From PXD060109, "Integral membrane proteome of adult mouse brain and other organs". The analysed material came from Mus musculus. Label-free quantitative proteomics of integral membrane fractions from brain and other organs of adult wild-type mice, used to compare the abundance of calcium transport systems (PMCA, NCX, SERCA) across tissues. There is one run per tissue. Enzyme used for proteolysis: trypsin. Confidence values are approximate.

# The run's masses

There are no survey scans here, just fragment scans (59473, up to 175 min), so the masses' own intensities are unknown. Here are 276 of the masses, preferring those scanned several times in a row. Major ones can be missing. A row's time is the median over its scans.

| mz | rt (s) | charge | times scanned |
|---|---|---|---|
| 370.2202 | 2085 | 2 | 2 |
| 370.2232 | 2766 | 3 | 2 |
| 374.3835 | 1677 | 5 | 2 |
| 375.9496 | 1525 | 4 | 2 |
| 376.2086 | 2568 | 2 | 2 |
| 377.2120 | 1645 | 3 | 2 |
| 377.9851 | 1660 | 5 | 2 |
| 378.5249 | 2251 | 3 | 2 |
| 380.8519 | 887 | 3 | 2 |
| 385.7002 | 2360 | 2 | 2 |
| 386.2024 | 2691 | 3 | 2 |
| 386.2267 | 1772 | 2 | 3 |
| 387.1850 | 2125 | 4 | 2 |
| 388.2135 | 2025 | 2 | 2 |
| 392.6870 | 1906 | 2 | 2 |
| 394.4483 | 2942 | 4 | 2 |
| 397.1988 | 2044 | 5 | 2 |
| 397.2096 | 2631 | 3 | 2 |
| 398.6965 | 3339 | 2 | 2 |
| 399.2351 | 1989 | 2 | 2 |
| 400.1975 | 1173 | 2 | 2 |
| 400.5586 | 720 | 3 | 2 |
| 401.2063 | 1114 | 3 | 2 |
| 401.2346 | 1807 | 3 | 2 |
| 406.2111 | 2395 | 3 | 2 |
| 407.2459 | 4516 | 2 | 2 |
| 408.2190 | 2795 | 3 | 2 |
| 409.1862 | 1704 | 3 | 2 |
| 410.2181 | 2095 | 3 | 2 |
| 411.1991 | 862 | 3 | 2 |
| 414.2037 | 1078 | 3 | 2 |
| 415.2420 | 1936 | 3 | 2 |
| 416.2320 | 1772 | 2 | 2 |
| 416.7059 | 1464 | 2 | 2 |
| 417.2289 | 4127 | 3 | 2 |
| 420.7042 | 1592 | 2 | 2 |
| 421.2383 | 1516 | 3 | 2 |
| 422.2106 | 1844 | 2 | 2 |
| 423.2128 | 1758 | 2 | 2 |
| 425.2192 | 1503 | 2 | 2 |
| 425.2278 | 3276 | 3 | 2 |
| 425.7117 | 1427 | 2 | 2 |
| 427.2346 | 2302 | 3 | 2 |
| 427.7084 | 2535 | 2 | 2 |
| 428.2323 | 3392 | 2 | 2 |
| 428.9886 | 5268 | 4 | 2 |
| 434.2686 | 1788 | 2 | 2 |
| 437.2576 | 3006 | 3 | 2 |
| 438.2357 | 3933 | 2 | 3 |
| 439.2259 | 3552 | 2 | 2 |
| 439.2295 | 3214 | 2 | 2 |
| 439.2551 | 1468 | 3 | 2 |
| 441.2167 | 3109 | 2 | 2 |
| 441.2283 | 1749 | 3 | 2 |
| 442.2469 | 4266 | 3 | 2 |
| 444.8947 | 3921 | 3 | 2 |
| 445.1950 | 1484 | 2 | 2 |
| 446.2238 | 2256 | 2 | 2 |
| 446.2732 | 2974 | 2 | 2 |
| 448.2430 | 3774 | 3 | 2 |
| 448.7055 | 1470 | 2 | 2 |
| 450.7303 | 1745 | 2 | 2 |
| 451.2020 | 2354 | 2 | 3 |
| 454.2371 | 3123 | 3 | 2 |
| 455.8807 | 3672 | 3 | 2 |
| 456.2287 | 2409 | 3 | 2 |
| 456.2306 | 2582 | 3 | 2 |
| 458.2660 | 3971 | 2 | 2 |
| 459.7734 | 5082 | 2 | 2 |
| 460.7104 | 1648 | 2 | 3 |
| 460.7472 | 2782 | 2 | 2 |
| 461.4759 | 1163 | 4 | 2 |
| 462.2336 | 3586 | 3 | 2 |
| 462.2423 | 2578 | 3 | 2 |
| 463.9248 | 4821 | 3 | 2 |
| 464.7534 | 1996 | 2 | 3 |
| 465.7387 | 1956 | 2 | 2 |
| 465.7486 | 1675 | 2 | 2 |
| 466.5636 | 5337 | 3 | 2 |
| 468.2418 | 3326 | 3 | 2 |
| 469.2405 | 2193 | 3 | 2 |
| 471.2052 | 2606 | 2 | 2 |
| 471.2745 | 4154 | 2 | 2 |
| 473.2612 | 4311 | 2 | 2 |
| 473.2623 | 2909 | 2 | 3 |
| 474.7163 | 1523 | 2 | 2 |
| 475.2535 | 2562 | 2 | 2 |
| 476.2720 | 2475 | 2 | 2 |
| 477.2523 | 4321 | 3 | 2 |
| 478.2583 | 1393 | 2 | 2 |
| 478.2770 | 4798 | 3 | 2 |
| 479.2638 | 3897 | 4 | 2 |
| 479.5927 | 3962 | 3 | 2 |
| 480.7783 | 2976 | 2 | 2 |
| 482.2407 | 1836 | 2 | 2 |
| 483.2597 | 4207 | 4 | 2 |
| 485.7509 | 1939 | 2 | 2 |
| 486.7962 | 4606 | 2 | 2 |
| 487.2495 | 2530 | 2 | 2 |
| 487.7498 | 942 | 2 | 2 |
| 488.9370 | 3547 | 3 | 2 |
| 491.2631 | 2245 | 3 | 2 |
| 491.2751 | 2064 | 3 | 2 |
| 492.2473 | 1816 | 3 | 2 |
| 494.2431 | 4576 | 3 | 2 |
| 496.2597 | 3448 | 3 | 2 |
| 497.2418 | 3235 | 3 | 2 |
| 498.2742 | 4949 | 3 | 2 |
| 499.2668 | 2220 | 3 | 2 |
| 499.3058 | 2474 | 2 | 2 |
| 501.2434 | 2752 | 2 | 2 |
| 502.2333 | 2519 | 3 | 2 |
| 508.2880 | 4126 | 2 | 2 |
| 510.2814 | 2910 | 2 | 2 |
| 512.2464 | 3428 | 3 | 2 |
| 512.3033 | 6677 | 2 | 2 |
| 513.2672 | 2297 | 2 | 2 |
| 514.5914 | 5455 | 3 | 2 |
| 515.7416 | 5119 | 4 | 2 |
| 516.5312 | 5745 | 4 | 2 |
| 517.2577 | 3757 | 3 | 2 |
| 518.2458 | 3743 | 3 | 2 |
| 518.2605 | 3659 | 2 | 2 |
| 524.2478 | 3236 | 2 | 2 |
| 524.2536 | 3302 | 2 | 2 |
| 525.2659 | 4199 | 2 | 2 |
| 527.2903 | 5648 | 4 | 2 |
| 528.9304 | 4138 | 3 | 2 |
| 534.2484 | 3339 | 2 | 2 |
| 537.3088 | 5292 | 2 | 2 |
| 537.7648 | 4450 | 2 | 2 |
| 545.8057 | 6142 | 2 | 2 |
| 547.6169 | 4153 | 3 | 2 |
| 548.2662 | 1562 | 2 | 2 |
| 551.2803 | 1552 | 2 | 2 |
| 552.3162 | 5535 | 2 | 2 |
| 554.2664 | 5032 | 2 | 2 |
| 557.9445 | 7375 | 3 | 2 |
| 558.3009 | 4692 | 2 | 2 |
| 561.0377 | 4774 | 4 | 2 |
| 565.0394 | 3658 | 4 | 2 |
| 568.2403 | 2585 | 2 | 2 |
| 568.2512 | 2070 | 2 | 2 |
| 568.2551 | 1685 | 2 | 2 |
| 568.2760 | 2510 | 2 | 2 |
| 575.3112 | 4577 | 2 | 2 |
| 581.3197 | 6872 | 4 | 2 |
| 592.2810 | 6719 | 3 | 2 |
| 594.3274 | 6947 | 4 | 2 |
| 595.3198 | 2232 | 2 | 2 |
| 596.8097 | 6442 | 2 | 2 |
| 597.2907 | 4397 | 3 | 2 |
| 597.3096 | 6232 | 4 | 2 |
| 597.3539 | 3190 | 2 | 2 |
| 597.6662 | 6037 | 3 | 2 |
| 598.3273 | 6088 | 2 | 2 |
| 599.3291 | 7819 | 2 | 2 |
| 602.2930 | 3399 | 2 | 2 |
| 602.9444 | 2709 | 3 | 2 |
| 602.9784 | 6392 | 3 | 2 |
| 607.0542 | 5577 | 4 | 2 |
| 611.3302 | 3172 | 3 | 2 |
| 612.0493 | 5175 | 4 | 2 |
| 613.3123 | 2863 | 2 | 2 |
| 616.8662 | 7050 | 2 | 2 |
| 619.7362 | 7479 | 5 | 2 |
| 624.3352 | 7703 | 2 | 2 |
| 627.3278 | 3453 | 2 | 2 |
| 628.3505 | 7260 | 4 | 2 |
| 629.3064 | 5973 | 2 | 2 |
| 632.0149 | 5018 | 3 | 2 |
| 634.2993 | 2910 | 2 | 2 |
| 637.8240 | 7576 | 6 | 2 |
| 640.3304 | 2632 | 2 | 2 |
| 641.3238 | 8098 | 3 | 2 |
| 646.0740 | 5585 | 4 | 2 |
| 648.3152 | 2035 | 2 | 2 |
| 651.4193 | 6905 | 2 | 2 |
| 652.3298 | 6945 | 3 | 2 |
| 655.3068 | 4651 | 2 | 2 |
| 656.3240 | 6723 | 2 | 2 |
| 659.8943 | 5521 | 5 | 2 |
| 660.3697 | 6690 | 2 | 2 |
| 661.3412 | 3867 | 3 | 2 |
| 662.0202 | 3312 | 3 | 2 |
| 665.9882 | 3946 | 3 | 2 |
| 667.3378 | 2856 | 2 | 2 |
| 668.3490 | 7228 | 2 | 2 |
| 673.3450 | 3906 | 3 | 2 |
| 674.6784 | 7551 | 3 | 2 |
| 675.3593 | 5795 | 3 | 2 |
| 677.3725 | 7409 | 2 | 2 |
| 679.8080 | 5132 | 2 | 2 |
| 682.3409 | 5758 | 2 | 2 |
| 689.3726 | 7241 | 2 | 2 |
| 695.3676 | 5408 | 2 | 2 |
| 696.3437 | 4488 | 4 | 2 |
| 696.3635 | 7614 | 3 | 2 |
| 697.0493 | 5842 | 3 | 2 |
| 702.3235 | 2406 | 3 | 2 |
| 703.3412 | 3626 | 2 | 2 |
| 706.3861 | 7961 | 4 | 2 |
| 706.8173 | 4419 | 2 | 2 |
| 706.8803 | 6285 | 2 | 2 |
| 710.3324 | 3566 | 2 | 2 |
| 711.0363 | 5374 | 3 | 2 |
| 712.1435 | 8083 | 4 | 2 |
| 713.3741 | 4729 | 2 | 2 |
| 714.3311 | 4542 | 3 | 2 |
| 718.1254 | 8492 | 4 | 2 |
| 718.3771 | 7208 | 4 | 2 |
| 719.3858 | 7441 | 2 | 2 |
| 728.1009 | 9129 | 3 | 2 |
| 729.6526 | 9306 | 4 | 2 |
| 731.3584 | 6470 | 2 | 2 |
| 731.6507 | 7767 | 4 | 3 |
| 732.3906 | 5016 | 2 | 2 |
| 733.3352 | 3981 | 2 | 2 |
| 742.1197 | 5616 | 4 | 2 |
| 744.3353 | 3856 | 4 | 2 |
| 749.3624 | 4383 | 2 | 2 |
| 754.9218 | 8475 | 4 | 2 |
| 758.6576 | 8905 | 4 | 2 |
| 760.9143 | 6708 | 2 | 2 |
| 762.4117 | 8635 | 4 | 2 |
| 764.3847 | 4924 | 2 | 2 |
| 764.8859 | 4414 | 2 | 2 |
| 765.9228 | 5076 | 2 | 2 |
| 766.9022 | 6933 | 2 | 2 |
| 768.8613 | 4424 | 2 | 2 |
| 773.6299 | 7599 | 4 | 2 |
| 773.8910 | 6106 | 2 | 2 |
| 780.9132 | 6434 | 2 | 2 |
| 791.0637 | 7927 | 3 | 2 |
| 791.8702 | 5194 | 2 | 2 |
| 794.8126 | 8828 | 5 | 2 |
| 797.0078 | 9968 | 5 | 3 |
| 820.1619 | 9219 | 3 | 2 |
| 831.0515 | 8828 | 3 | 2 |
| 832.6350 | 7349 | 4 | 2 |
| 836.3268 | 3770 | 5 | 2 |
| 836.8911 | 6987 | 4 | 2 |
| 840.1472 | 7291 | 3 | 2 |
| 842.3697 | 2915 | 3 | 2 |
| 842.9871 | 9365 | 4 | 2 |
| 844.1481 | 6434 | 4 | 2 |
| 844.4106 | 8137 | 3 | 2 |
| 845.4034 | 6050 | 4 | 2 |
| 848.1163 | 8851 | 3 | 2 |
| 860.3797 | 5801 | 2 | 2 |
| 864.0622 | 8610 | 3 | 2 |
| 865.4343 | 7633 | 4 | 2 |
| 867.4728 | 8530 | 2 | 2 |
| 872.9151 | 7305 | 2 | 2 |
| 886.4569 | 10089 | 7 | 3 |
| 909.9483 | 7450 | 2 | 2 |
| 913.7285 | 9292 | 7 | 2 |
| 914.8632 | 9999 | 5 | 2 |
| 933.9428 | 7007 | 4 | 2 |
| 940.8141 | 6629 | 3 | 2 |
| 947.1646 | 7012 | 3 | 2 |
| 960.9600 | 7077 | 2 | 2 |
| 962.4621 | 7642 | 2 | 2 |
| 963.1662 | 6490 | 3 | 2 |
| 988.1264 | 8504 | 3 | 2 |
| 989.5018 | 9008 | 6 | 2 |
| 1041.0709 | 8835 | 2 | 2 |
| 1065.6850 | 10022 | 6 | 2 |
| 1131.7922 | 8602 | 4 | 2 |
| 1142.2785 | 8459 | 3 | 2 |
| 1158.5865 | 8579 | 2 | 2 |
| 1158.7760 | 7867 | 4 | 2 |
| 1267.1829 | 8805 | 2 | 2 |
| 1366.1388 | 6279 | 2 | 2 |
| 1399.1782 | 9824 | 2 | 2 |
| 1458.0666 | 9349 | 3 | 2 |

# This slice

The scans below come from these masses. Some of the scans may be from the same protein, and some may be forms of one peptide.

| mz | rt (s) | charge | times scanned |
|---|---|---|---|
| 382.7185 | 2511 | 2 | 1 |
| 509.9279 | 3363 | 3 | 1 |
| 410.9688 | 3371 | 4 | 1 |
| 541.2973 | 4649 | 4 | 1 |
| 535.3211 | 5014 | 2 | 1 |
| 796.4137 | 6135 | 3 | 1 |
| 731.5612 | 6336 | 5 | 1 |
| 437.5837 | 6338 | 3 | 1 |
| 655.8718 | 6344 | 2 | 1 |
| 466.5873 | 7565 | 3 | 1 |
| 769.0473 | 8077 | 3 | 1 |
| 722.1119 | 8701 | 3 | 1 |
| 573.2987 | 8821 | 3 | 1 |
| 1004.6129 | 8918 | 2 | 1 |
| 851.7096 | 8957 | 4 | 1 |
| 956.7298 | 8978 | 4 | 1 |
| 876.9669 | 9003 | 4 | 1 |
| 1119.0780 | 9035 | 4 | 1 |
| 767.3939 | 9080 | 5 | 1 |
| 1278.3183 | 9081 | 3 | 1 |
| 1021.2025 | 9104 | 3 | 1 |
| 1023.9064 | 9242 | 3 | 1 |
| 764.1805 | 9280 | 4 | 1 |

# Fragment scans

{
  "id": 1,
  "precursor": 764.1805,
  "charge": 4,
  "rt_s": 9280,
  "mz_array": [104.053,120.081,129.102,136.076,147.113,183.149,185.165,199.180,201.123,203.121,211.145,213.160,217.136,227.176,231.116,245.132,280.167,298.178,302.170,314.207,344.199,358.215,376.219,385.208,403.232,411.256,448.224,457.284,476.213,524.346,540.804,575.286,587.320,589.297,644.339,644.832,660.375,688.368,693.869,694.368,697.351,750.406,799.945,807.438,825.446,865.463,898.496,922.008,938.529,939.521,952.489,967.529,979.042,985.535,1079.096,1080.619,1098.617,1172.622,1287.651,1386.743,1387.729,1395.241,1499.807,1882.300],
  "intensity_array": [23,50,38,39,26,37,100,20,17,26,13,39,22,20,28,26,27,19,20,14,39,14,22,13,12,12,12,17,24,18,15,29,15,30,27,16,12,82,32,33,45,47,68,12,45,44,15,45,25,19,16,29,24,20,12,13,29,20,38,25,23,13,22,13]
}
First choice: VIGDFGVPISILIMVLVDSFIKGTYTQK (0.99)
Matched peaks:
* 104.05 = M immonium
* 120.08 = F immonium
* 129.10 = y1-H2O
* 136.08 = Y immonium
* 147.11 = y1
* 183.15 = internal PI-CO
* 185.17 = a2
* 199.18 = internal IL-CO
* 201.12 = internal IS
* 203.12 = internal MV-CO
* 211.15 = internal PI
* 213.16 = b2
* 217.14 = internal IM-CO
* 227.18 = internal IL
* 231.12 = internal MV
* 245.13 = internal IM
* 280.17 = internal PIS-H2O
* 298.18 = internal PIS
* 314.21 = internal ISI
* 344.20 = internal IMV
* 358.22 = internal LIM
* 376.22 = y3
* 385.21 = b4
* 457.28 = internal LIMV
* 524.35 = internal PISIL
* 589.30 = b6
* 644.34 = y11²⁺
* 660.38 = a7
* 688.37 = b7
* 693.87 = y12²⁺
* 694.37 = y12²⁺+i
* 697.35 = y6
* 750.41 = y13²⁺
* 799.95 = y14²⁺
* 807.44 = y7-H2O
* 825.45 = y7
* 865.46 = y15²⁺
* 898.50 = b9
* 922.01 = y16²⁺
* 938.53 = y8
* 967.53 = b10-H2O
* 985.54 = b10
* 1080.62 = b11-H2O
* 1098.62 = b11
* 1172.62 = y10
* 1287.65 = y11
* 1499.81 = y13

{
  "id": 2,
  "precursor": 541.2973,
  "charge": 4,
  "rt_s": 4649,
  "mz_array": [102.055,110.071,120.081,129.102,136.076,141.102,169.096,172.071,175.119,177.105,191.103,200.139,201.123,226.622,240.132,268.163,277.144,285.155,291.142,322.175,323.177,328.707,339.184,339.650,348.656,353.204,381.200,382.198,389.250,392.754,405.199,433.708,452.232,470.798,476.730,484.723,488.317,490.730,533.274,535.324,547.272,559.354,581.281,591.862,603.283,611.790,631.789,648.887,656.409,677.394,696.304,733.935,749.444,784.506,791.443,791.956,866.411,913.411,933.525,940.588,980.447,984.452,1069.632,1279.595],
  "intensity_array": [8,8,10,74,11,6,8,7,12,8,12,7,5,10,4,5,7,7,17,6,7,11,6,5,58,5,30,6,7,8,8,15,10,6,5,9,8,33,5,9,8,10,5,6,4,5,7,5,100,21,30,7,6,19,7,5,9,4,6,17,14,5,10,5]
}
First choice: RSHAEDLGNLEGVKPAVLTR (0.99)
Matched peaks:
* 102.06 = E immonium
* 110.07 = H immonium
* 141.10 = internal PA-CO
* 169.10 = internal PA
* 172.07 = internal GN
* 175.12 = y1
* 191.10 = b3²⁺
* 226.62 = b4²⁺
* 268.16 = internal PAV
* 285.16 = internal LGN
* 291.14 = b5²⁺
* 328.71 = y6²⁺
* 339.65 = b6-H2O²⁺
* 348.66 = b6²⁺
* 353.20 = a3
* 381.20 = b3
* 389.25 = y3
* 392.75 = y7²⁺
* 405.20 = b7²⁺
* 433.71 = b8²⁺
* 452.23 = b4
* 470.80 = y9²⁺
* 488.32 = y4
* 490.73 = b9²⁺
* 535.32 = y10²⁺
* 547.27 = b10²⁺
* 559.35 = y5
* 581.28 = b5
* 591.86 = y11²⁺
* 603.28 = b11-NH3²⁺
* 611.79 = b11²⁺
* 631.79 = b12-NH3²⁺
* 648.89 = y12²⁺
* 656.41 = y6
* 677.39 = y13²⁺
* 696.30 = b6
* 733.94 = y14²⁺
* 784.51 = y7
* 791.44 = y15²⁺
* 866.41 = b8
* 940.59 = y9
* 980.45 = b9
* 1069.63 = y10
* 1279.60 = b12

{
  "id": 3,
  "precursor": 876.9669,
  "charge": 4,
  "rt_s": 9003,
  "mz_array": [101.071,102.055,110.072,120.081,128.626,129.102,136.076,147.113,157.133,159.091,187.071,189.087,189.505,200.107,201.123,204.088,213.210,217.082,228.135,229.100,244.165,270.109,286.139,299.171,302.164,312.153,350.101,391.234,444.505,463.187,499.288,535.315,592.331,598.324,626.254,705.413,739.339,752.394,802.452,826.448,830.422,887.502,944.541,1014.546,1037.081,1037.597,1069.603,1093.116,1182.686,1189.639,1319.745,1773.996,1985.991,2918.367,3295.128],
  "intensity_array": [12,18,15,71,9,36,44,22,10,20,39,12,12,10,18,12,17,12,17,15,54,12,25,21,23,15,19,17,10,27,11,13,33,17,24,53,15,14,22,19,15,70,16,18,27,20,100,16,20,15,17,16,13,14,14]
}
First choice: ESLGEDTGFVGEVLNAIPMLLHIPGLPDKAFPK (0.90)
Matched peaks:
* 102.06 = a1
* 110.07 = H immonium
* 120.08 = F immonium
* 129.10 = y1-H2O
* 147.11 = y1
* 187.07 = internal GE
* 189.09 = a2
* 201.12 = internal SL
* 217.08 = b2
* 228.14 = internal LN
* 229.10 = internal PM
* 244.17 = y2
* 286.14 = internal VGE
* 299.17 = internal LNA
* 312.15 = b3-H2O
* 391.23 = y3
* 592.33 = internal PMLLH
* 705.41 = internal PMLLHI
* 802.45 = y7
* 887.50 = y16²⁺
* 1069.60 = y10
* 1093.12 = y20²⁺
* 1182.69 = y11
* 1319.75 = y12
* 1774.00 = y16

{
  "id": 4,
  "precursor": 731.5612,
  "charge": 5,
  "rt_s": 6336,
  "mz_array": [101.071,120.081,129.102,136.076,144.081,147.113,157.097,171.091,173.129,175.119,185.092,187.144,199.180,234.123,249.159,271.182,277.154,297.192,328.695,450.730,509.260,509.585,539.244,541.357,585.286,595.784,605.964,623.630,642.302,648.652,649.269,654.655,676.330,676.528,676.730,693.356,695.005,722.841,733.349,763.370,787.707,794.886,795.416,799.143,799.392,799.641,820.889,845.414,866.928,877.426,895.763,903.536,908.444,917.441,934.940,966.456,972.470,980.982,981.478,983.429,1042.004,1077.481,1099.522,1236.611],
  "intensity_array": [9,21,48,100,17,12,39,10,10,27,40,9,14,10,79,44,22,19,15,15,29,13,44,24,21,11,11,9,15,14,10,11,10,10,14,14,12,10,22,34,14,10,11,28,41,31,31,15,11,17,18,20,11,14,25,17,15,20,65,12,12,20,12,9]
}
First choice: YLPSPAKPDPNLYNTLDLN[+0.9840]GGKGGPGDEDDPLRR as its M+1 isotope (0.90)
Matched peaks:
* 136.08 = Y immonium
* 175.12 = y1
* 249.16 = a2
* 271.18 = y4²⁺
* 277.15 = b2
* 297.19 = internal PAK
* 328.70 = y5²⁺
* 450.73 = y7²⁺
* 541.36 = y4
* 585.29 = y10²⁺
* 623.63 = y18³⁺
* 642.30 = y12²⁺
* 695.01 = y20³⁺
* 763.37 = y15²⁺
* 820.89 = y16²⁺
* 877.43 = y17²⁺
* 934.94 = y18²⁺
* 1042.00 = y20²⁺

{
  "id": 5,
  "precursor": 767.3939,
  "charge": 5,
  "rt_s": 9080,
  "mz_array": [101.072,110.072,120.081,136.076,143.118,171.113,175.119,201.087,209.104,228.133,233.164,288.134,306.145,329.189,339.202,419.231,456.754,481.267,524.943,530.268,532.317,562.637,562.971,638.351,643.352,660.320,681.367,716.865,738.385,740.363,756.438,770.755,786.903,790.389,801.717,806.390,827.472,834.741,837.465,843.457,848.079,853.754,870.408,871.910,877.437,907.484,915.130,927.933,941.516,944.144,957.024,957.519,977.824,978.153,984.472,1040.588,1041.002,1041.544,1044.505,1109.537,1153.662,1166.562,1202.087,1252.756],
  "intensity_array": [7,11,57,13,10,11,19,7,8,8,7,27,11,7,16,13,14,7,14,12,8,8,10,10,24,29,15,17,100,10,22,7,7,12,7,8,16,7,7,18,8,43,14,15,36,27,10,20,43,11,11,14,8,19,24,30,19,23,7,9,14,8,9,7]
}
First choice: GTFLLGLAETSLAGVANHLLDC[+57.0215]FIYEDQIRPQDR (0.99)
Matched peaks:
* 101.07 = Q immonium
* 110.07 = H immonium
* 120.08 = F immonium
* 136.08 = Y immonium
* 143.12 = internal LG-CO
* 171.11 = internal LG
* 175.12 = y1
* 201.09 = internal AE
* 228.13 = internal AGV
* 288.13 = b3-H2O
* 306.15 = b3
* 419.23 = b4
* 456.75 = y7²⁺
* 532.32 = b5
* 660.32 = y10²⁺
* 716.87 = y11²⁺
* 790.39 = y12²⁺
* 801.72 = y19³⁺
* 834.74 = y20³⁺
* 853.75 = y21³⁺
* 870.41 = y13²⁺
* 877.44 = y22³⁺
* 915.13 = y23³⁺
* 927.93 = y14²⁺
* 944.14 = y24³⁺
* 977.82 = y25³⁺
* 978.15 = y25³⁺+i
* 984.47 = y15²⁺
* 1041.00 = y16²⁺
* 1044.51 = y27³⁺
* 1109.54 = y17²⁺
* 1166.56 = y18²⁺
* 1202.09 = y19²⁺

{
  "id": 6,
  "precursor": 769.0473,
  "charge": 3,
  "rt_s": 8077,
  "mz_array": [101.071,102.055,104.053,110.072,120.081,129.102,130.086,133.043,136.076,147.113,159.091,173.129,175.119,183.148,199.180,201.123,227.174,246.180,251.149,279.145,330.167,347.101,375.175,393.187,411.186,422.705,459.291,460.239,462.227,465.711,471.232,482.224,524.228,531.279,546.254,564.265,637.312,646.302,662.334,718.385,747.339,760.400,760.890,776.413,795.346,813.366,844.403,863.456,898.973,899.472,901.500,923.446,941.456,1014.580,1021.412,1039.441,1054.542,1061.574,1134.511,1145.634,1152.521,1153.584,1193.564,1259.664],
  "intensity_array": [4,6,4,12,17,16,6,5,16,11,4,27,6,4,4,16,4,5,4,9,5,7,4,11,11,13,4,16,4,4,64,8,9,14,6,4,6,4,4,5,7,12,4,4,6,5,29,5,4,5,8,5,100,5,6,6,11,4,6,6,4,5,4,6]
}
First choice: SLESFLDC[+57.0215]SLVLPPTDAPSEK (0.99)
Matched peaks:
* 102.06 = E immonium
* 120.08 = F immonium
* 129.10 = y1-H2O
* 130.09 = y1-NH3
* 133.04 = C(cam) immonium
* 147.11 = y1
* 173.13 = a2
* 201.12 = b2
* 330.17 = b3
* 411.19 = internal PPTD
* 422.71 = y8²⁺
* 460.24 = y4
* 462.23 = y9-H2O²⁺
* 471.23 = y9²⁺
* 482.22 = internal PPTDA
* 531.28 = y5
* 546.25 = b5-H2O
* 564.27 = b5
* 646.30 = y6
* 844.40 = y8
* 923.45 = y9-H2O
* 941.46 = y9
* 1039.44 = b9
* 1054.54 = y10
* 1134.51 = b10-H2O
* 1152.52 = b10

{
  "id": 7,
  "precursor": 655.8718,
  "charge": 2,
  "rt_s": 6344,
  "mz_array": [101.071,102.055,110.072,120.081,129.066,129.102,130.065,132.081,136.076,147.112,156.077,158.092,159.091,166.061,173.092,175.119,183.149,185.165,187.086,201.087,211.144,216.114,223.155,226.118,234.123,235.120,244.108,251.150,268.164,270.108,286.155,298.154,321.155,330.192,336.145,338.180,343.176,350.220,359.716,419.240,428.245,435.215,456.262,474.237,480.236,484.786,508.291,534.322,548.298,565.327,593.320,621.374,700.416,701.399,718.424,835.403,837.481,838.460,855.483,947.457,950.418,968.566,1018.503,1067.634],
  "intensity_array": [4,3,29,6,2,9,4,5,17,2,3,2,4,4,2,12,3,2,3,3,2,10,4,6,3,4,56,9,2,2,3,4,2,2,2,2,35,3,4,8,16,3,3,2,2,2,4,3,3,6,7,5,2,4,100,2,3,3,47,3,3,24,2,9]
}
First choice: GWVIHPLGLYR (0.99)
Matched peaks:
* 110.07 = H immonium
* 136.08 = Y immonium
* 158.09 = y1-NH3
* 159.09 = W immonium
* 175.12 = y1
* 183.15 = internal PL-CO
* 211.14 = internal PL
* 216.11 = a2
* 223.16 = internal IH-CO
* 235.12 = internal HP
* 244.11 = b2
* 251.15 = internal IH
* 268.16 = internal PLG
* 286.16 = internal WV
* 321.16 = y2-NH3
* 338.18 = y2
* 343.18 = b3
* 350.22 = internal VIH
* 359.72 = y6²⁺
* 428.25 = y7²⁺
* 456.26 = b4
* 484.79 = y8²⁺
* 508.29 = y4
* 534.32 = y9²⁺
* 565.33 = a5
* 593.32 = b5
* 621.37 = y5
* 701.40 = y6-NH3
* 718.42 = y6
* 838.46 = y7-NH3
* 855.48 = y7
* 968.57 = y8
* 1067.63 = y9

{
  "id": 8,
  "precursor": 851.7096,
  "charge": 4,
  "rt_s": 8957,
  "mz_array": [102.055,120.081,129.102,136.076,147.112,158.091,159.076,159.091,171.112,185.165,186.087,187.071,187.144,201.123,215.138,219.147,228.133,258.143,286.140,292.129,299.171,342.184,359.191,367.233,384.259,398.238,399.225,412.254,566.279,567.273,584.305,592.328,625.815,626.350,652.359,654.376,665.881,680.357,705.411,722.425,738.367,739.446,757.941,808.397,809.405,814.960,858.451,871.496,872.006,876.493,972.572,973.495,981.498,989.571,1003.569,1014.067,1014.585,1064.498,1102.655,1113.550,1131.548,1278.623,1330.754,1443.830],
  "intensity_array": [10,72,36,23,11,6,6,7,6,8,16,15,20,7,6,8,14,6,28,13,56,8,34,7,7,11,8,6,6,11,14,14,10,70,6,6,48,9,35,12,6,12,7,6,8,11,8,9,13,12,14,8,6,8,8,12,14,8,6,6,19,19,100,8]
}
First choice: TLKESLGEDTGFVGEVLNAIPMLLHIPGLPDK (0.99)
Matched peaks:
* 102.06 = E immonium
* 120.08 = F immonium
* 129.10 = y1-H2O
* 147.11 = y1
* 158.09 = internal NA-CO
* 159.08 = internal TG
* 171.11 = internal LG
* 186.09 = internal NA
* 187.07 = internal GE
* 187.14 = a2
* 201.12 = internal SL
* 215.14 = b2
* 228.13 = internal LN
* 258.14 = internal KE
* 286.14 = internal VGE
* 299.17 = internal LNA
* 342.18 = internal IPM
* 359.19 = y3
* 398.24 = internal VLNA
* 399.23 = internal GEVL
* 412.25 = internal LNAI
* 566.28 = b11²⁺
* 592.33 = internal PMLLH
* 626.35 = y6
* 654.38 = b6-H2O
* 665.88 = y12²⁺
* 705.41 = internal PMLLHI
* 722.43 = y13²⁺
* 757.94 = y14²⁺
* 814.96 = y15²⁺
* 858.45 = b8
* 871.50 = y16²⁺
* 876.49 = y8
* 973.50 = b9
* 989.57 = y9
* 1014.07 = y19²⁺
* 1102.66 = y10
* 1113.55 = b11-H2O
* 1131.55 = b11
* 1278.62 = b12
* 1330.75 = y12
* 1443.83 = y13

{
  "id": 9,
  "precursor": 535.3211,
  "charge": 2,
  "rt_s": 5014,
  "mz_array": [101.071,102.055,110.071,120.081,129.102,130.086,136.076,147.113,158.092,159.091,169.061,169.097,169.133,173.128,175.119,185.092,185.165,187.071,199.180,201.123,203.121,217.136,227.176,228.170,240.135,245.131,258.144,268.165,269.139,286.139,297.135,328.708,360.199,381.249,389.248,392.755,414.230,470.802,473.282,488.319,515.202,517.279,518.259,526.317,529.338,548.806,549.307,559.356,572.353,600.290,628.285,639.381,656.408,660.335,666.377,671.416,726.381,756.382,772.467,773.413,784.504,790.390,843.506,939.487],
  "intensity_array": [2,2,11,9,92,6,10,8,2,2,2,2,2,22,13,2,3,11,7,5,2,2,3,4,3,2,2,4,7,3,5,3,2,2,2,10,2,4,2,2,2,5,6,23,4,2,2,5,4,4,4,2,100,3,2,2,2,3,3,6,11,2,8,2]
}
Relative to scan 2, this peptide measures about 1092.53 Da lighter. Recurring here: that scan's y3, y4, y5, y6, y6²⁺, y7, y7²⁺ and y9²⁺.
First choice: EGVKPAVLTR (0.99)
Matched peaks:
* 102.06 = a1
* 158.09 = y1-NH3
* 169.06 = b2-H2O
* 169.10 = internal PA
* 175.12 = y1
* 187.07 = b2
* 228.17 = internal VK
* 258.14 = a3
* 268.17 = internal PAV
* 286.14 = b3
* 328.71 = y6²⁺
* 381.25 = internal PAVL
* 389.25 = y3
* 392.76 = y7²⁺
* 414.23 = b4
* 470.80 = y9²⁺
* 488.32 = y4
* 526.32 = precursor-H2O²⁺
* 559.36 = y5
* 639.38 = y6-NH3
* 656.41 = y6
* 784.50 = y7

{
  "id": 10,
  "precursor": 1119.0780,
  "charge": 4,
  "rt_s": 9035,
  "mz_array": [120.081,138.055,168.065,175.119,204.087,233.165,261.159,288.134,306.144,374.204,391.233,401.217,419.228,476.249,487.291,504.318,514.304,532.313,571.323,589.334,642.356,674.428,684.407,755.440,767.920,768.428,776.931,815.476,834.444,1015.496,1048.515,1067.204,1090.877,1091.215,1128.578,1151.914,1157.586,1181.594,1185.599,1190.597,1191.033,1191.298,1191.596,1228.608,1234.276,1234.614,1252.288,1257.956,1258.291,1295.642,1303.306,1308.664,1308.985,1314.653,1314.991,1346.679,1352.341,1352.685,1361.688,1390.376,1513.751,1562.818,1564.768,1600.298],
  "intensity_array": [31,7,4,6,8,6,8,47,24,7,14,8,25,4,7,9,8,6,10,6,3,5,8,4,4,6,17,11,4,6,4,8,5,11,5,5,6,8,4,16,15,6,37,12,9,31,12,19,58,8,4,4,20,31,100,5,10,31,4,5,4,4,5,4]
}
Against scan 5, this peptide measures about 640.35 Da heavier. Recurring here: that scan's b3, b4, b5 and y1. Moved by the same mass, divided by the ion's charge: scan 5's y7²⁺ to 776.93 (y12²⁺ here), y13²⁺ to 1190.60 (y18²⁺ here), y21³⁺ to 1067.20 (y26³⁺ here), y22³⁺ to 1090.88 (y27³⁺ here), y23³⁺ to 1128.58 (y28³⁺ here).
First choice: GTFLLGLAETSLAGVANHLLDC[+57.0215]FIYEDQIRPQDREELLR (0.90)
Matched peaks:
* 120.08 = F immonium
* 175.12 = y1
* 233.17 = internal FL-CO
* 261.16 = internal FL
* 288.13 = b3-H2O
* 306.14 = b3
* 391.23 = a4
* 401.22 = b4-H2O
* 419.23 = b4
* 504.32 = a5
* 514.30 = b5-H2O
* 532.31 = b5
* 571.32 = b6-H2O
* 589.33 = b6
* 642.36 = y5-NH3
* 684.41 = b7-H2O
* 755.44 = b8-H2O
* 767.92 = y12-H2O²⁺
* 768.43 = y12-NH3²⁺
* 776.93 = y12²⁺
* 815.48 = y6
* 834.44 = y13²⁺
* 1067.20 = y26³⁺
* 1090.88 = y27³⁺
* 1091.22 = y27³⁺+i
* 1128.58 = y28³⁺
* 1157.59 = y29³⁺
* 1181.59 = y18-H2O²⁺
* 1190.60 = y18²⁺
* 1234.28 = y31³⁺
* 1234.61 = y31³⁺+i
* 1257.96 = y32³⁺
* 1258.29 = y32³⁺+i
* 1295.64 = y33³⁺
* 1314.65 = y34³⁺
* 1314.99 = y34³⁺+i
* 1352.34 = y35³⁺
* 1352.69 = y21-NH3²⁺
* 1513.75 = y24-NH3²⁺
* 1600.30 = y26²⁺

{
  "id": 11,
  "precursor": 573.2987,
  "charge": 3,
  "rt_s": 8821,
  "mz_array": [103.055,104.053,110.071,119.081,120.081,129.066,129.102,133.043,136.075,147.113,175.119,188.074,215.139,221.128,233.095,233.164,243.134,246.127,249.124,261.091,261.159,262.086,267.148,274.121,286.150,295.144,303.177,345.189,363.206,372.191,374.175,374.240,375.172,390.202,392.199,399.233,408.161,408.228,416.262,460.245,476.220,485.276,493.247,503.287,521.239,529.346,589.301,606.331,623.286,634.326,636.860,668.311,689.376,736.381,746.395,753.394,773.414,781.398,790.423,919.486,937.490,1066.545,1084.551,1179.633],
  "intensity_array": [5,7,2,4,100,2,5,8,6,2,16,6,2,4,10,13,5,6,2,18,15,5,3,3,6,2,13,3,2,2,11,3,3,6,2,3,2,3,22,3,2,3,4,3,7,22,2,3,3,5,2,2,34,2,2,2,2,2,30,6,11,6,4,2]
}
First choice: MELFLFFTC[+57.0215]LLQR (0.99)
Matched peaks:
* 104.05 = M immonium
* 120.08 = F immonium
* 133.04 = C(cam) immonium
* 175.12 = y1
* 215.14 = internal EL-CO
* 221.13 = internal FT-CO
* 233.10 = a2
* 233.16 = internal LF-CO
* 243.13 = internal EL
* 246.13 = internal C[+57.0215]L-CO
* 249.12 = internal FT
* 261.09 = b2
* 261.16 = internal LF
* 262.09 = internal TC[+57.0215]
* 267.15 = internal FF-CO
* 274.12 = internal C[+57.0215]L
* 286.15 = y2-NH3
* 295.14 = internal FF
* 303.18 = y2
* 345.19 = y5²⁺
* 372.19 = internal ELF-H2O
* 374.18 = b3
* 375.17 = internal TC[+57.0215]L
* 390.20 = internal ELF
* 399.23 = y3-NH3
* 408.23 = internal FLF
* 416.26 = y3
* 460.25 = y7-H2O²⁺
* 493.25 = a4
* 503.29 = internal ELFL
* 521.24 = b4
* 529.35 = y4
* 606.33 = a5
* 634.33 = b5
* 689.38 = y5
* 781.40 = b6
* 790.42 = y6
* 919.49 = y7-H2O
* 937.49 = y7
* 1066.55 = y8-H2O
* 1084.55 = y8
* 1179.63 = y9-H2O

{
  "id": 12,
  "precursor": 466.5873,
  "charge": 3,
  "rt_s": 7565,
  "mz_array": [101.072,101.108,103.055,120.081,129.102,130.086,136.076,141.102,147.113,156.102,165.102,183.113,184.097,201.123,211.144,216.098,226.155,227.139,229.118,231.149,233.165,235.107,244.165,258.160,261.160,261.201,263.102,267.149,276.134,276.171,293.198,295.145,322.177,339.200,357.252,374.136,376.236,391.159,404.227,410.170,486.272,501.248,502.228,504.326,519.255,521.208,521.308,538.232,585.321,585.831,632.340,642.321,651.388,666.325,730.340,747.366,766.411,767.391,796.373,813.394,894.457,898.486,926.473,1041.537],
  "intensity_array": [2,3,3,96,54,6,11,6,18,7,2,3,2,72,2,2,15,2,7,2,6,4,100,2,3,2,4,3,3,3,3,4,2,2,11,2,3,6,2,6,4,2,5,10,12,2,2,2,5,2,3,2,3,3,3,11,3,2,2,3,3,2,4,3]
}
First choice: DIKFQDFFIPK (0.99)
Matched peaks:
* 101.07 = Q immonium
* 101.11 = K immonium
* 120.08 = F immonium
* 129.10 = y1-H2O
* 130.09 = y1-NH3
* 147.11 = y1
* 201.12 = a2
* 211.14 = internal IP
* 226.16 = y2-H2O
* 227.14 = y2-NH3
* 229.12 = b2
* 233.17 = internal FI-CO
* 235.11 = internal DF-CO
* 244.17 = y2
* 261.16 = internal FI
* 263.10 = internal DF
* 267.15 = internal FF-CO
* 276.13 = internal FQ
* 276.17 = internal KF
* 295.15 = internal FF
* 339.20 = b3-H2O
* 357.25 = y3
* 391.16 = internal FQD
* 404.23 = internal KFQ
* 410.17 = internal DFF
* 486.27 = b4-H2O
* 519.26 = internal KFQD
* 538.23 = internal FQDF
* 585.32 = y9²⁺
* 632.34 = b5
* 651.39 = y5
* 730.34 = b6-NH3
* 747.37 = b6
* 766.41 = y6
* 1041.54 = y8

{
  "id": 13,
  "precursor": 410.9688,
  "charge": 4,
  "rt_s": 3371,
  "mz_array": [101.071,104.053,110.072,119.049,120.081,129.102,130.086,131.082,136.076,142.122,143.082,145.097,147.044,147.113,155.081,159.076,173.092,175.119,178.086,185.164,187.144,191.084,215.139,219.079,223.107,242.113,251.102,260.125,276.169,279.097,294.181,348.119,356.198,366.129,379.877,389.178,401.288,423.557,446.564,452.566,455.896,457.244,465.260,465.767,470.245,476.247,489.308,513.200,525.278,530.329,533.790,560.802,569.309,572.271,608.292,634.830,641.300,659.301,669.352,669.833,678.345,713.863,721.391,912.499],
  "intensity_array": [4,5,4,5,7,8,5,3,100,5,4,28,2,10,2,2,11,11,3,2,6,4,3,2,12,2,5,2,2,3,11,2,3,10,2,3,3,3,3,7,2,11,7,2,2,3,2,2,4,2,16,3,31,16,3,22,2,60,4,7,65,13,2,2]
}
First choice: ITASMAHNREELLR (0.99)
Matched peaks:
* 104.05 = M immonium
* 110.07 = H immonium
* 175.12 = y1
* 187.14 = a2
* 215.14 = b2
* 242.11 = internal TAS-H2O
* 260.13 = internal TAS
* 356.20 = y8³⁺
* 379.88 = y9³⁺
* 401.29 = y3
* 423.56 = y10³⁺
* 452.57 = y11³⁺
* 465.26 = y7²⁺
* 476.25 = y12³⁺
* 525.28 = y8-NH3²⁺
* 530.33 = y4
* 533.79 = y8²⁺
* 560.80 = y9-NH3²⁺
* 569.31 = y9²⁺
* 634.83 = y10²⁺
* 669.83 = y11-NH3²⁺
* 678.35 = y11²⁺
* 713.86 = y12²⁺
* 912.50 = y7-NH3

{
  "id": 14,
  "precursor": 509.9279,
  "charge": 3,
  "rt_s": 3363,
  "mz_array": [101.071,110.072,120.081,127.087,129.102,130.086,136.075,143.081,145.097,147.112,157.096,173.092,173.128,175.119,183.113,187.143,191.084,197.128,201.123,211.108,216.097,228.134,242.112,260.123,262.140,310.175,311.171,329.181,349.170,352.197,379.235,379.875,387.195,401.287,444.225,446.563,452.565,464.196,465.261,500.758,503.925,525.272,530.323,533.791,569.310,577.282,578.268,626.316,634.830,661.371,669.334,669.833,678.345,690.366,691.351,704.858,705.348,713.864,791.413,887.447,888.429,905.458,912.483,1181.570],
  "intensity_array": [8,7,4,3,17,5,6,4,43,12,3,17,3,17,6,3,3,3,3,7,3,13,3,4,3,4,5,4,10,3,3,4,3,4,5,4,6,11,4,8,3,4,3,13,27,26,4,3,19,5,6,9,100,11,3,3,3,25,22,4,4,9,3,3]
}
Relative to scan 13, this peptide measures about 113.08 Da lighter. Recurring here: scan 13's y3, y7²⁺, y8²⁺, y9²⁺, y10²⁺, y11²⁺, y11³⁺ and y12²⁺.
First choice: TASMAHNREELLR (0.99)
Matched peaks:
* 110.07 = H immonium
* 145.10 = a2
* 173.09 = b2
* 175.12 = y1
* 242.11 = b3-H2O
* 260.12 = b3
* 401.29 = y3
* 452.57 = y11³⁺
* 465.26 = y7²⁺
* 503.93 = precursor-H2O³⁺
* 525.27 = y8-NH3²⁺
* 533.79 = y8²⁺
* 569.31 = y9²⁺
* 626.32 = y10-NH3²⁺
* 634.83 = y10²⁺
* 669.33 = y11-H2O²⁺
* 669.83 = y11-NH3²⁺
* 678.35 = y11²⁺
* 704.86 = y12-H2O²⁺
* 705.35 = y12-NH3²⁺
* 713.86 = y12²⁺
* 912.48 = y7-NH3

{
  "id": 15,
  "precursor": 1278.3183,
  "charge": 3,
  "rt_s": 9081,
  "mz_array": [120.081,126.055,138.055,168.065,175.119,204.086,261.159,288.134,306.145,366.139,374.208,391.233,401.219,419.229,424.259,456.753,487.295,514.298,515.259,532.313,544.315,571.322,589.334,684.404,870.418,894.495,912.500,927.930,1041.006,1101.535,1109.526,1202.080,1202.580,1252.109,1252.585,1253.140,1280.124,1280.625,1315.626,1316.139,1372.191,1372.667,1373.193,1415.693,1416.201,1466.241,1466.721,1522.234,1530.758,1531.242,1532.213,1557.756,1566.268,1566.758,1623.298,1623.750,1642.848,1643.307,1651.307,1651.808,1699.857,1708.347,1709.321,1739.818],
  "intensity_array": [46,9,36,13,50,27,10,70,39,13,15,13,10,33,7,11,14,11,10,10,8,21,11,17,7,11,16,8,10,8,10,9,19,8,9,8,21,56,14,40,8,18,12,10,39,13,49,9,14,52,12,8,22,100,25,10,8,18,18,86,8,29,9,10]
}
The same neutral mass as scan 5, in a different charge state and at about the same time. The peaks in common include that scan's b5, y1, y7²⁺, y13²⁺, y14²⁺, y16²⁺, y17²⁺ and y19²⁺.
First choice: GTFLLGLAETSLAGVANHLLDC[+57.0215]FIYEDQIRPQDR (0.99)
Matched peaks:
* 120.08 = F immonium
* 175.12 = y1
* 261.16 = internal FL
* 288.13 = b3-H2O
* 306.15 = b3
* 391.23 = a4
* 401.22 = b4-H2O
* 419.23 = b4
* 456.75 = y7²⁺
* 514.30 = b5-H2O
* 515.26 = y4
* 532.31 = b5
* 571.32 = b6-H2O
* 589.33 = b6
* 684.40 = b7-H2O
* 870.42 = y13²⁺
* 894.50 = y7-H2O
* 912.50 = y7
* 927.93 = y14²⁺
* 1041.01 = y16²⁺
* 1109.53 = y17²⁺
* 1202.08 = y19²⁺
* 1202.58 = y19²⁺+i
* 1280.12 = y21²⁺
* 1280.63 = y21²⁺+i
* 1315.63 = y22²⁺
* 1316.14 = y22²⁺+i
* 1372.19 = y23²⁺
* 1415.69 = y24²⁺
* 1466.24 = y25²⁺
* 1522.23 = y26-NH3²⁺
* 1530.76 = y26²⁺
* 1557.76 = y27-NH3²⁺
* 1566.27 = y27²⁺
* 1651.31 = y29²⁺
* 1699.86 = b31-NH3²⁺
* 1708.35 = b31²⁺
* 1739.82 = y13

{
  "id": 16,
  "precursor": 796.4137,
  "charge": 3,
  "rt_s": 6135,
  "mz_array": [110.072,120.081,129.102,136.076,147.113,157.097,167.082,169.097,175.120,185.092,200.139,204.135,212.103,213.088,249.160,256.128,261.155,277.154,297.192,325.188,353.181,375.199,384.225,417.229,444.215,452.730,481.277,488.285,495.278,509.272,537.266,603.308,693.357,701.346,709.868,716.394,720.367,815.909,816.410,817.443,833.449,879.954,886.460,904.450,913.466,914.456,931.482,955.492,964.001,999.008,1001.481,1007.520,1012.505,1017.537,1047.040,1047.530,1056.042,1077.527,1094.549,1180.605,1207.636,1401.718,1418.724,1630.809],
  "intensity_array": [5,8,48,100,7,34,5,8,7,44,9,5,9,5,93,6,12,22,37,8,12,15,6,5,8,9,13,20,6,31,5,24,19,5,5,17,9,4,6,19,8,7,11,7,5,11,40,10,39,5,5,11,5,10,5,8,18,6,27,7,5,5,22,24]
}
First choice: YLPSPAKPDPNLYNTLDLNGGK (0.99)
Matched peaks:
* 129.10 = y1-H2O
* 136.08 = Y immonium
* 147.11 = y1
* 157.10 = internal PS-CO
* 167.08 = internal PS-H2O
* 169.10 = internal PA
* 185.09 = internal PS
* 200.14 = internal AK
* 204.14 = y2
* 212.10 = internal PN
* 213.09 = internal PD
* 249.16 = a2
* 256.13 = internal SPA
* 261.16 = y3
* 277.15 = b2
* 297.19 = internal PAK
* 325.19 = internal PNL
* 353.18 = internal PSPA
* 375.20 = y4
* 384.23 = internal SPAK
* 481.28 = internal PSPAK
* 488.29 = y5
* 509.27 = internal PAKPD
* 537.27 = internal PDPNL
* 603.31 = y6
* 701.35 = y13-NH3²⁺
* 709.87 = y13²⁺
* 716.39 = y7
* 720.37 = b13-NH3²⁺
* 815.91 = y15²⁺
* 816.41 = y15²⁺+i
* 817.44 = y8
* 879.95 = y16²⁺
* 913.47 = y9-H2O
* 914.46 = y9-NH3
* 931.48 = y9
* 955.49 = y18-NH3²⁺
* 964.00 = y18²⁺
* 999.01 = y19-NH3²⁺
* 1007.52 = y19²⁺
* 1047.04 = y20-H2O²⁺
* 1047.53 = y20-NH3²⁺
* 1056.04 = y20²⁺
* 1077.53 = y10-NH3
* 1094.55 = y10
* 1180.61 = b11
* 1207.64 = y11
* 1401.72 = y13-NH3
* 1418.72 = y13
* 1630.81 = y15

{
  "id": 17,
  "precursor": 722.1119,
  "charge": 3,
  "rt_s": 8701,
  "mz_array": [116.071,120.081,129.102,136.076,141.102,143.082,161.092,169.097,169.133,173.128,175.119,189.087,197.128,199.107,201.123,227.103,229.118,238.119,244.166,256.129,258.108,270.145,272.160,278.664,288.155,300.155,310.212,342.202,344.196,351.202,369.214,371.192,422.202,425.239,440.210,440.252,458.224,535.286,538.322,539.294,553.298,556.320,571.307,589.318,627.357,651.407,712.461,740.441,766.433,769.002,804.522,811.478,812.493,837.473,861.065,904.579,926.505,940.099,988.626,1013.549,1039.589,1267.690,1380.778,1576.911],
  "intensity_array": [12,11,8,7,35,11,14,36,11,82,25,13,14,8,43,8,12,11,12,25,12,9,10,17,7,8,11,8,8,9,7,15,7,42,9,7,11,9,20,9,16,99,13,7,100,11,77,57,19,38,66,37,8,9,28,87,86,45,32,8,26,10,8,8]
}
First choice: STPASLALPFVLILTVPLRR (0.90)
Matched peaks:
* 120.08 = F immonium
* 161.09 = a2
* 175.12 = y1
* 189.09 = b2
* 238.12 = internal PAS-H2O
* 256.13 = internal PAS
* 270.15 = internal TPA
* 272.16 = internal ASL
* 310.21 = internal VPL
* 344.20 = internal PFV
* 369.21 = internal PASL
* 440.25 = internal PASLA
* 712.46 = y12²⁺
* 769.00 = y13²⁺
* 804.52 = y14²⁺
* 861.07 = y15²⁺
* 904.58 = y16²⁺
* 940.10 = y17²⁺
* 988.63 = y18²⁺
Probable second peptide in the scan: SISTSLPVLDLIDAIAPNAVR [z=3] - b2 201.12, b3 288.16, y5 556.32, b6 589.32, y6 627.36, y7 740.44, y8 811.48, y9 926.51, b10 1013.55, y10 1039.59, y13 1380.78, y15 1576.91

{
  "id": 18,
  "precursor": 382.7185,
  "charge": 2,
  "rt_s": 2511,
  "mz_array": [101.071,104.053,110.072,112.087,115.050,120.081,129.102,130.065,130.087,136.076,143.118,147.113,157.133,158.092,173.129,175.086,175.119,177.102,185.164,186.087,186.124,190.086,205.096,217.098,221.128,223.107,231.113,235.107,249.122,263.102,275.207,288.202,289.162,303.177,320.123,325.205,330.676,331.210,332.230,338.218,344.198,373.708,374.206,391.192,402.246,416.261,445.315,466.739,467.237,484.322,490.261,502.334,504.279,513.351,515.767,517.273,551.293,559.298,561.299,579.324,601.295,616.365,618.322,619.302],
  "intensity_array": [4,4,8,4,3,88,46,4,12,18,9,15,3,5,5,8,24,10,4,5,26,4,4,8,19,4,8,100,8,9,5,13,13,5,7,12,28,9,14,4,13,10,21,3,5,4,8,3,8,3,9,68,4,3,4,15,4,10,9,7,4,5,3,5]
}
First choice: DFGLGKK (0.99)
Matched peaks:
* 120.08 = F immonium
* 129.10 = y1-H2O
* 130.09 = y1-NH3
* 147.11 = y1
* 177.10 = internal FG-CO
* 186.12 = internal GK
* 205.10 = internal FG
* 235.11 = a2
* 263.10 = b2
* 275.21 = y2
* 320.12 = b3
* 325.21 = y6²⁺
* 332.23 = y3
* 374.21 = precursor-NH3²⁺
* 445.32 = y4
* 502.33 = y5
* 601.30 = b6-NH3
* 618.32 = b6

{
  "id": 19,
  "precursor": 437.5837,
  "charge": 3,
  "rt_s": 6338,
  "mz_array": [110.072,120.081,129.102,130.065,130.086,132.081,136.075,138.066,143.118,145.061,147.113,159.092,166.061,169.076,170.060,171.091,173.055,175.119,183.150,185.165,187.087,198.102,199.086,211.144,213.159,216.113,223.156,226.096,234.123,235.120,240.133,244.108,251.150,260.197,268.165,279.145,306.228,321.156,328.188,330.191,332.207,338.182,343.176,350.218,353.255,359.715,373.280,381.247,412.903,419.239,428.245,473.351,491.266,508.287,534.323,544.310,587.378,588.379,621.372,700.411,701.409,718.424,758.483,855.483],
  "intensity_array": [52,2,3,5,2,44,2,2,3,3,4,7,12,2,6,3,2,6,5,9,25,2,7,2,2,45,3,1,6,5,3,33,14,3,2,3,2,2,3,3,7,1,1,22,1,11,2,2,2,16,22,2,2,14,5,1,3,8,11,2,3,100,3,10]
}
The same neutral mass as scan 7, in a different charge state and at about the same time. Recurring here: that scan's y2, y4, y5, y6, y6²⁺, y7, y7²⁺ and y9²⁺.
First choice: GWVIHPLGLYR (0.98)
Matched peaks:
* 110.07 = H immonium
* 136.08 = Y immonium
* 159.09 = W immonium
* 175.12 = y1
* 183.15 = internal PL-CO
* 185.17 = internal VI-CO
* 211.14 = internal PL
* 213.16 = internal VI
* 216.11 = a2
* 223.16 = internal IH-CO
* 226.10 = b2-H2O
* 235.12 = internal HP
* 244.11 = b2
* 251.15 = internal IH
* 268.17 = internal PLG
* 321.16 = y2-NH3
* 338.18 = y2
* 343.18 = b3
* 350.22 = internal VIH
* 359.72 = y6²⁺
* 381.25 = internal PLGL
* 428.25 = y7²⁺
* 491.27 = y4-NH3
* 508.29 = y4
* 534.32 = y9²⁺
* 544.31 = internal PLGLY
* 621.37 = y5
* 718.42 = y6
* 855.48 = y7

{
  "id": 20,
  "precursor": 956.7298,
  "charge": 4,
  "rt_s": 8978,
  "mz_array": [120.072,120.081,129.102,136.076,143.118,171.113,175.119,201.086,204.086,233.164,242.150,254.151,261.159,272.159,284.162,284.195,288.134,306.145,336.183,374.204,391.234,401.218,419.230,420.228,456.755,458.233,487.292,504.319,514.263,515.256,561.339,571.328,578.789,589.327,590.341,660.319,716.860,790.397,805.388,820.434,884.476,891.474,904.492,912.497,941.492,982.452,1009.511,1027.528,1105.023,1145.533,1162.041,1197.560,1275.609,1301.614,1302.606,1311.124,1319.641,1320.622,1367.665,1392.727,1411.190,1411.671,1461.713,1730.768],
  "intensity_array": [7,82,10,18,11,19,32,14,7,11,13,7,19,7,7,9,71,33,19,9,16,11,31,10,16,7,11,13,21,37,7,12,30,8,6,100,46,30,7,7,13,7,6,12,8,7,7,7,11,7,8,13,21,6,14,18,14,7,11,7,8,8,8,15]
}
Compared with scan 15, this peptide measures about 9.04 Da lighter. Recurring here: scan 15's b3, b4, b6, y1, y4, y7 and y7²⁺. Moved by the same mass, divided by the ion's charge: that scan's y13 to 1730.77, y17²⁺ to 1105.02, y19²⁺ to 1197.56, y21²⁺ to 1275.61, y22²⁺ to 1311.12.
First choice: GTFLLGLAETSLAGVANHLLDC[+47.9847]FIYEDQIRPQDR (0.85)
Matched peaks:
* 120.08 = F immonium
* 136.08 = Y immonium
* 143.12 = internal LG-CO
* 171.11 = internal LG
* 175.12 = y1
* 201.09 = internal AE
* 233.16 = internal FL-CO
* 242.15 = internal QI
* 254.15 = internal SLA-H2O
* 261.16 = internal FL
* 272.16 = internal SLA
* 284.20 = internal LLG
* 288.13 = b3-H2O
* 306.15 = b3
* 336.18 = y5²⁺
* 391.23 = a4
* 401.22 = b4-H2O
* 419.23 = b4
* 456.76 = y7²⁺
* 514.26 = y8²⁺
* 515.26 = y4
* 561.34 = a6
* 571.33 = b6-H2O
* 578.79 = y9²⁺
* 589.33 = b6
* 660.32 = y10²⁺
* 716.86 = y11²⁺
* 790.40 = y12²⁺
* 884.48 = b9-H2O
* 912.50 = y7
* 1009.51 = y8-H2O
* 1027.53 = y8
* 1105.02 = y17²⁺
* 1162.04 = y18²⁺
* 1197.56 = y19²⁺
* 1275.61 = y21²⁺
* 1301.61 = y10-H2O
* 1302.61 = y10-NH3
* 1311.12 = y22²⁺
* 1319.64 = y10
* 1367.67 = y23²⁺
* 1411.19 = y24²⁺
* 1461.71 = y25²⁺
* 1730.77 = y13

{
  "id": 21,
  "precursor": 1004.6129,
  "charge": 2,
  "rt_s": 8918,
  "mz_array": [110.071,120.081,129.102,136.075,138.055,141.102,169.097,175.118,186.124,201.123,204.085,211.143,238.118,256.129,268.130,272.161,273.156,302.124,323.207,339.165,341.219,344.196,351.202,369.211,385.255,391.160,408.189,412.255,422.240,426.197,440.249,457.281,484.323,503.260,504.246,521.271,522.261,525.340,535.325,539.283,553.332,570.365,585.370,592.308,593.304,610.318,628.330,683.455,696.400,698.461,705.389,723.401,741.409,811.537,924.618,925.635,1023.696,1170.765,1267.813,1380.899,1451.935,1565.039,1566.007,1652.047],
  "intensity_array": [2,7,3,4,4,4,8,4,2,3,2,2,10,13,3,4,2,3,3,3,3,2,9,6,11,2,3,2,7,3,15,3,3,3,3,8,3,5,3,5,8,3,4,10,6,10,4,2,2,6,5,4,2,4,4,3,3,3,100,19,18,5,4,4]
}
First choice: STPASLALPFVLILTVPLR (0.99)
Matched peaks:
* 120.08 = F immonium
* 141.10 = internal PA-CO
* 169.10 = internal PA
* 175.12 = y1
* 201.12 = internal SL
* 211.14 = internal LP
* 238.12 = internal PAS-H2O
* 256.13 = internal PAS
* 268.13 = b3-H2O
* 272.16 = internal ASL
* 339.17 = b4-H2O
* 344.20 = internal PFV
* 369.21 = internal PASL
* 385.26 = y3
* 426.20 = b5-H2O
* 440.25 = internal PASLA
* 457.28 = internal LPFV
* 484.32 = y4
* 539.28 = b6-H2O
* 553.33 = internal PASLAL
* 570.37 = internal PFVLI
* 585.37 = y5
* 610.32 = b7-H2O
* 628.33 = b7
* 698.46 = y6
* 723.40 = b8-H2O
* 741.41 = b8
* 811.54 = y7
* 924.62 = y8
* 1023.70 = y9
* 1170.77 = y10
* 1267.81 = y11
* 1380.90 = y12
* 1451.94 = y13
* 1652.05 = y15

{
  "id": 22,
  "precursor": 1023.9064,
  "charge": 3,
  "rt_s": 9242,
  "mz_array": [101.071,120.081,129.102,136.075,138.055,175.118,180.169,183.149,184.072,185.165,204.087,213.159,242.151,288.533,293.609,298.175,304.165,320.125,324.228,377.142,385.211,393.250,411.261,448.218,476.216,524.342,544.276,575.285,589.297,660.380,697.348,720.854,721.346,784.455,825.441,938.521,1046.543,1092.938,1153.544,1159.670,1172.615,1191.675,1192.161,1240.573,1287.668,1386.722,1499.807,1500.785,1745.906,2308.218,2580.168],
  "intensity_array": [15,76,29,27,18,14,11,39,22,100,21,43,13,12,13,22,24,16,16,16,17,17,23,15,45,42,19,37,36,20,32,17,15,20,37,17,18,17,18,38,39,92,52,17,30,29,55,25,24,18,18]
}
Relative to scan 1, the neutral mass is about 16.00 Da heavier. Shared peaks include scan 1's b4, b6, y6, y7, y8, y10, y11 and y13.
First choice: VIGDFGVPISILIM[+15.9949]VLVDSFIKGTYTQK (0.90)
Matched peaks:
* 101.07 = Q immonium
* 120.08 = F immonium
* 129.10 = y1-H2O
* 136.08 = Y immonium
* 185.17 = a2
* 213.16 = b2
* 298.18 = internal PIS
* 304.17 = internal FGV
* 320.13 = internal GDF
* 377.14 = internal GDFG
* 385.21 = b4
* 411.26 = internal PISI
* 524.34 = internal PISIL
* 589.30 = b6
* 697.35 = y6
* 825.44 = y7
* 938.52 = y8
* 1159.67 = y21-CH4SO²⁺
* 1172.62 = y10
* 1191.68 = y21²⁺
* 1287.67 = y11
* 1386.72 = y12
* 1499.81 = y13
* 1745.91 = y15

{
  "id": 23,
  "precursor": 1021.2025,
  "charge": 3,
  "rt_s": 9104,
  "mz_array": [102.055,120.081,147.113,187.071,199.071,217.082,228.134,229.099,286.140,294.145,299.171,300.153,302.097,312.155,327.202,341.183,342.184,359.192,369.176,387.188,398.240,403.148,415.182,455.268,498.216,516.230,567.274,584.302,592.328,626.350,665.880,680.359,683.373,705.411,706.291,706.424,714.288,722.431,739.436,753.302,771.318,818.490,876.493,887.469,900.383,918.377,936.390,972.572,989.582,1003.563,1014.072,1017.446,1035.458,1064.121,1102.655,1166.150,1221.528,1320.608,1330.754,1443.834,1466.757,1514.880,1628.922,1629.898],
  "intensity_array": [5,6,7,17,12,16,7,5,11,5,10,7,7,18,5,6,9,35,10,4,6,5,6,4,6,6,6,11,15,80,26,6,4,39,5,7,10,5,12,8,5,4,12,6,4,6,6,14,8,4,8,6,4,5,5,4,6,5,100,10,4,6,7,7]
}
Compared with scan 8, the neutral mass is about 342.22 Da lighter. Shared peaks include scan 8's y8, y9, y10, y12, y12²⁺, y13, y13²⁺ and y19²⁺. Shifted by that mass: that scan's b8 to 516.23 (b5 here), b12 to 936.39 (b9 here).
First choice: ESLGEDTGFVGEVLNAIPMLLHIPGLPDK (0.99)
Matched peaks:
* 102.06 = a1
* 120.08 = F immonium
* 147.11 = y1
* 187.07 = internal GE
* 199.07 = b2-H2O
* 217.08 = b2
* 228.13 = internal LN
* 229.10 = internal PM
* 286.14 = internal VGE
* 299.17 = internal LNA
* 300.15 = internal LGE
* 302.10 = internal GED
* 312.16 = b3-H2O
* 327.20 = internal VLN
* 341.18 = y3-H2O
* 342.18 = internal IPM
* 359.19 = y3
* 369.18 = b4-H2O
* 387.19 = b4
* 398.24 = internal VLNA
* 403.15 = internal GEDT
* 415.18 = internal LGED
* 455.27 = internal IPML
* 498.22 = b5-H2O
* 516.23 = b5
* 592.33 = internal PMLLH
* 626.35 = y6
* 665.88 = y12²⁺
* 705.41 = internal PMLLHI
* 714.29 = b7-H2O
* 722.43 = y13²⁺
* 739.44 = y7
* 771.32 = b8-H2O
* 876.49 = y8
* 918.38 = b9-H2O
* 936.39 = b9
* 989.58 = y9
* 1014.07 = y19²⁺
* 1017.45 = b10-H2O
* 1035.46 = b10
* 1102.66 = y10
* 1221.53 = b12
* 1320.61 = b13
* 1330.75 = y12
* 1443.83 = y13
* 1514.88 = y14
* 1628.92 = y15

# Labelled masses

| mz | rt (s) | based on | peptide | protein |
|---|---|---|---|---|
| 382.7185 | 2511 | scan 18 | DFGLGKK | Cyp2d26 |
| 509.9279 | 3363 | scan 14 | TASMAHNREELLR | Slc4a1 |
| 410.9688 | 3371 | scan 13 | ITASMAHNREELLR | Slc4a1 |
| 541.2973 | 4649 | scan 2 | RSHAEDLGNLEGVKPAVLTR | Slc4a1 |
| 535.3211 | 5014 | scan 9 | EGVKPAVLTR | Slc4a1 |
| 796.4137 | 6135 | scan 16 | YLPSPAKPDPNLYNTLDLNGGK | Slc4a1 |
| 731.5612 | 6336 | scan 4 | YLPSPAKPDPNLYNTLDLN[+0.9840]GGKGGPGDEDDPLRR as its M+1 isotope | Slc4a1 |
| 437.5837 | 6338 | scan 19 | GWVIHPLGLYR | Slc4a1 |
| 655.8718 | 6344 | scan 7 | GWVIHPLGLYR | Slc4a1 |
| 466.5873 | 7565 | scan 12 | DIKFQDFFIPK | Cyp2d26 |
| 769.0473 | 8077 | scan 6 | SLESFLDC[+57.0215]SLVLPPTDAPSEK | Slc4a1 |
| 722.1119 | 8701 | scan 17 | STPASLALPFVLILTVPLRR | Slc4a1 |
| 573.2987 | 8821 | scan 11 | MELFLFFTC[+57.0215]LLQR | Cyp2d26 (or a close relative) |
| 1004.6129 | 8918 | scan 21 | STPASLALPFVLILTVPLR | Slc4a1 |
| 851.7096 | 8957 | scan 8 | TLKESLGEDTGFVGEVLNAIPMLLHIPGLPDK | Cyp2d26 |
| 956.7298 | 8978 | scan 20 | GTFLLGLAETSLAGVANHLLDC[+47.9847]FIYEDQIRPQDR | Slc4a1 |
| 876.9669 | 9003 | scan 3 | ESLGEDTGFVGEVLNAIPMLLHIPGLPDKAFPK | Cyp2d26 |
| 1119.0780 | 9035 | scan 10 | GTFLLGLAETSLAGVANHLLDC[+57.0215]FIYEDQIRPQDREELLR | Slc4a1 |
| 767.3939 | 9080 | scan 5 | GTFLLGLAETSLAGVANHLLDC[+57.0215]FIYEDQIRPQDR | Slc4a1 |
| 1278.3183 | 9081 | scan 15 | GTFLLGLAETSLAGVANHLLDC[+57.0215]FIYEDQIRPQDR | Slc4a1 |
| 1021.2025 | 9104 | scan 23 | ESLGEDTGFVGEVLNAIPMLLHIPGLPDK | Cyp2d26 |
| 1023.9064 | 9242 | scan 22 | VIGDFGVPISILIM[+15.9949]VLVDSFIKGTYTQK | Slc4a1 |
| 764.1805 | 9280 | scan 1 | VIGDFGVPISILIMVLVDSFIKGTYTQK | Slc4a1 |

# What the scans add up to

- Scans 1, 2, 4, 5, 6, 7, 9, 10, 13, 14, 15, 16, 17, 19, 20, 21 and 22: 13 peptides of Band 3 anion transport protein (Slc4a1, P04919). These scans cover residues 131-169, 175-194, 309-343, 360-393, 622-649, 665-675 and 870-889 of its 929 residues.
- Scans 3, 8, 11, 12, 18 and 23: 6 peptides of Cytochrome P450 2D26 (Cyp2d26, Q8CIM7). These scans cover residues 144-150, 211-246, 384-394 and 454-466 of its 500 residues. 1 of the peptides could also come from a close relative.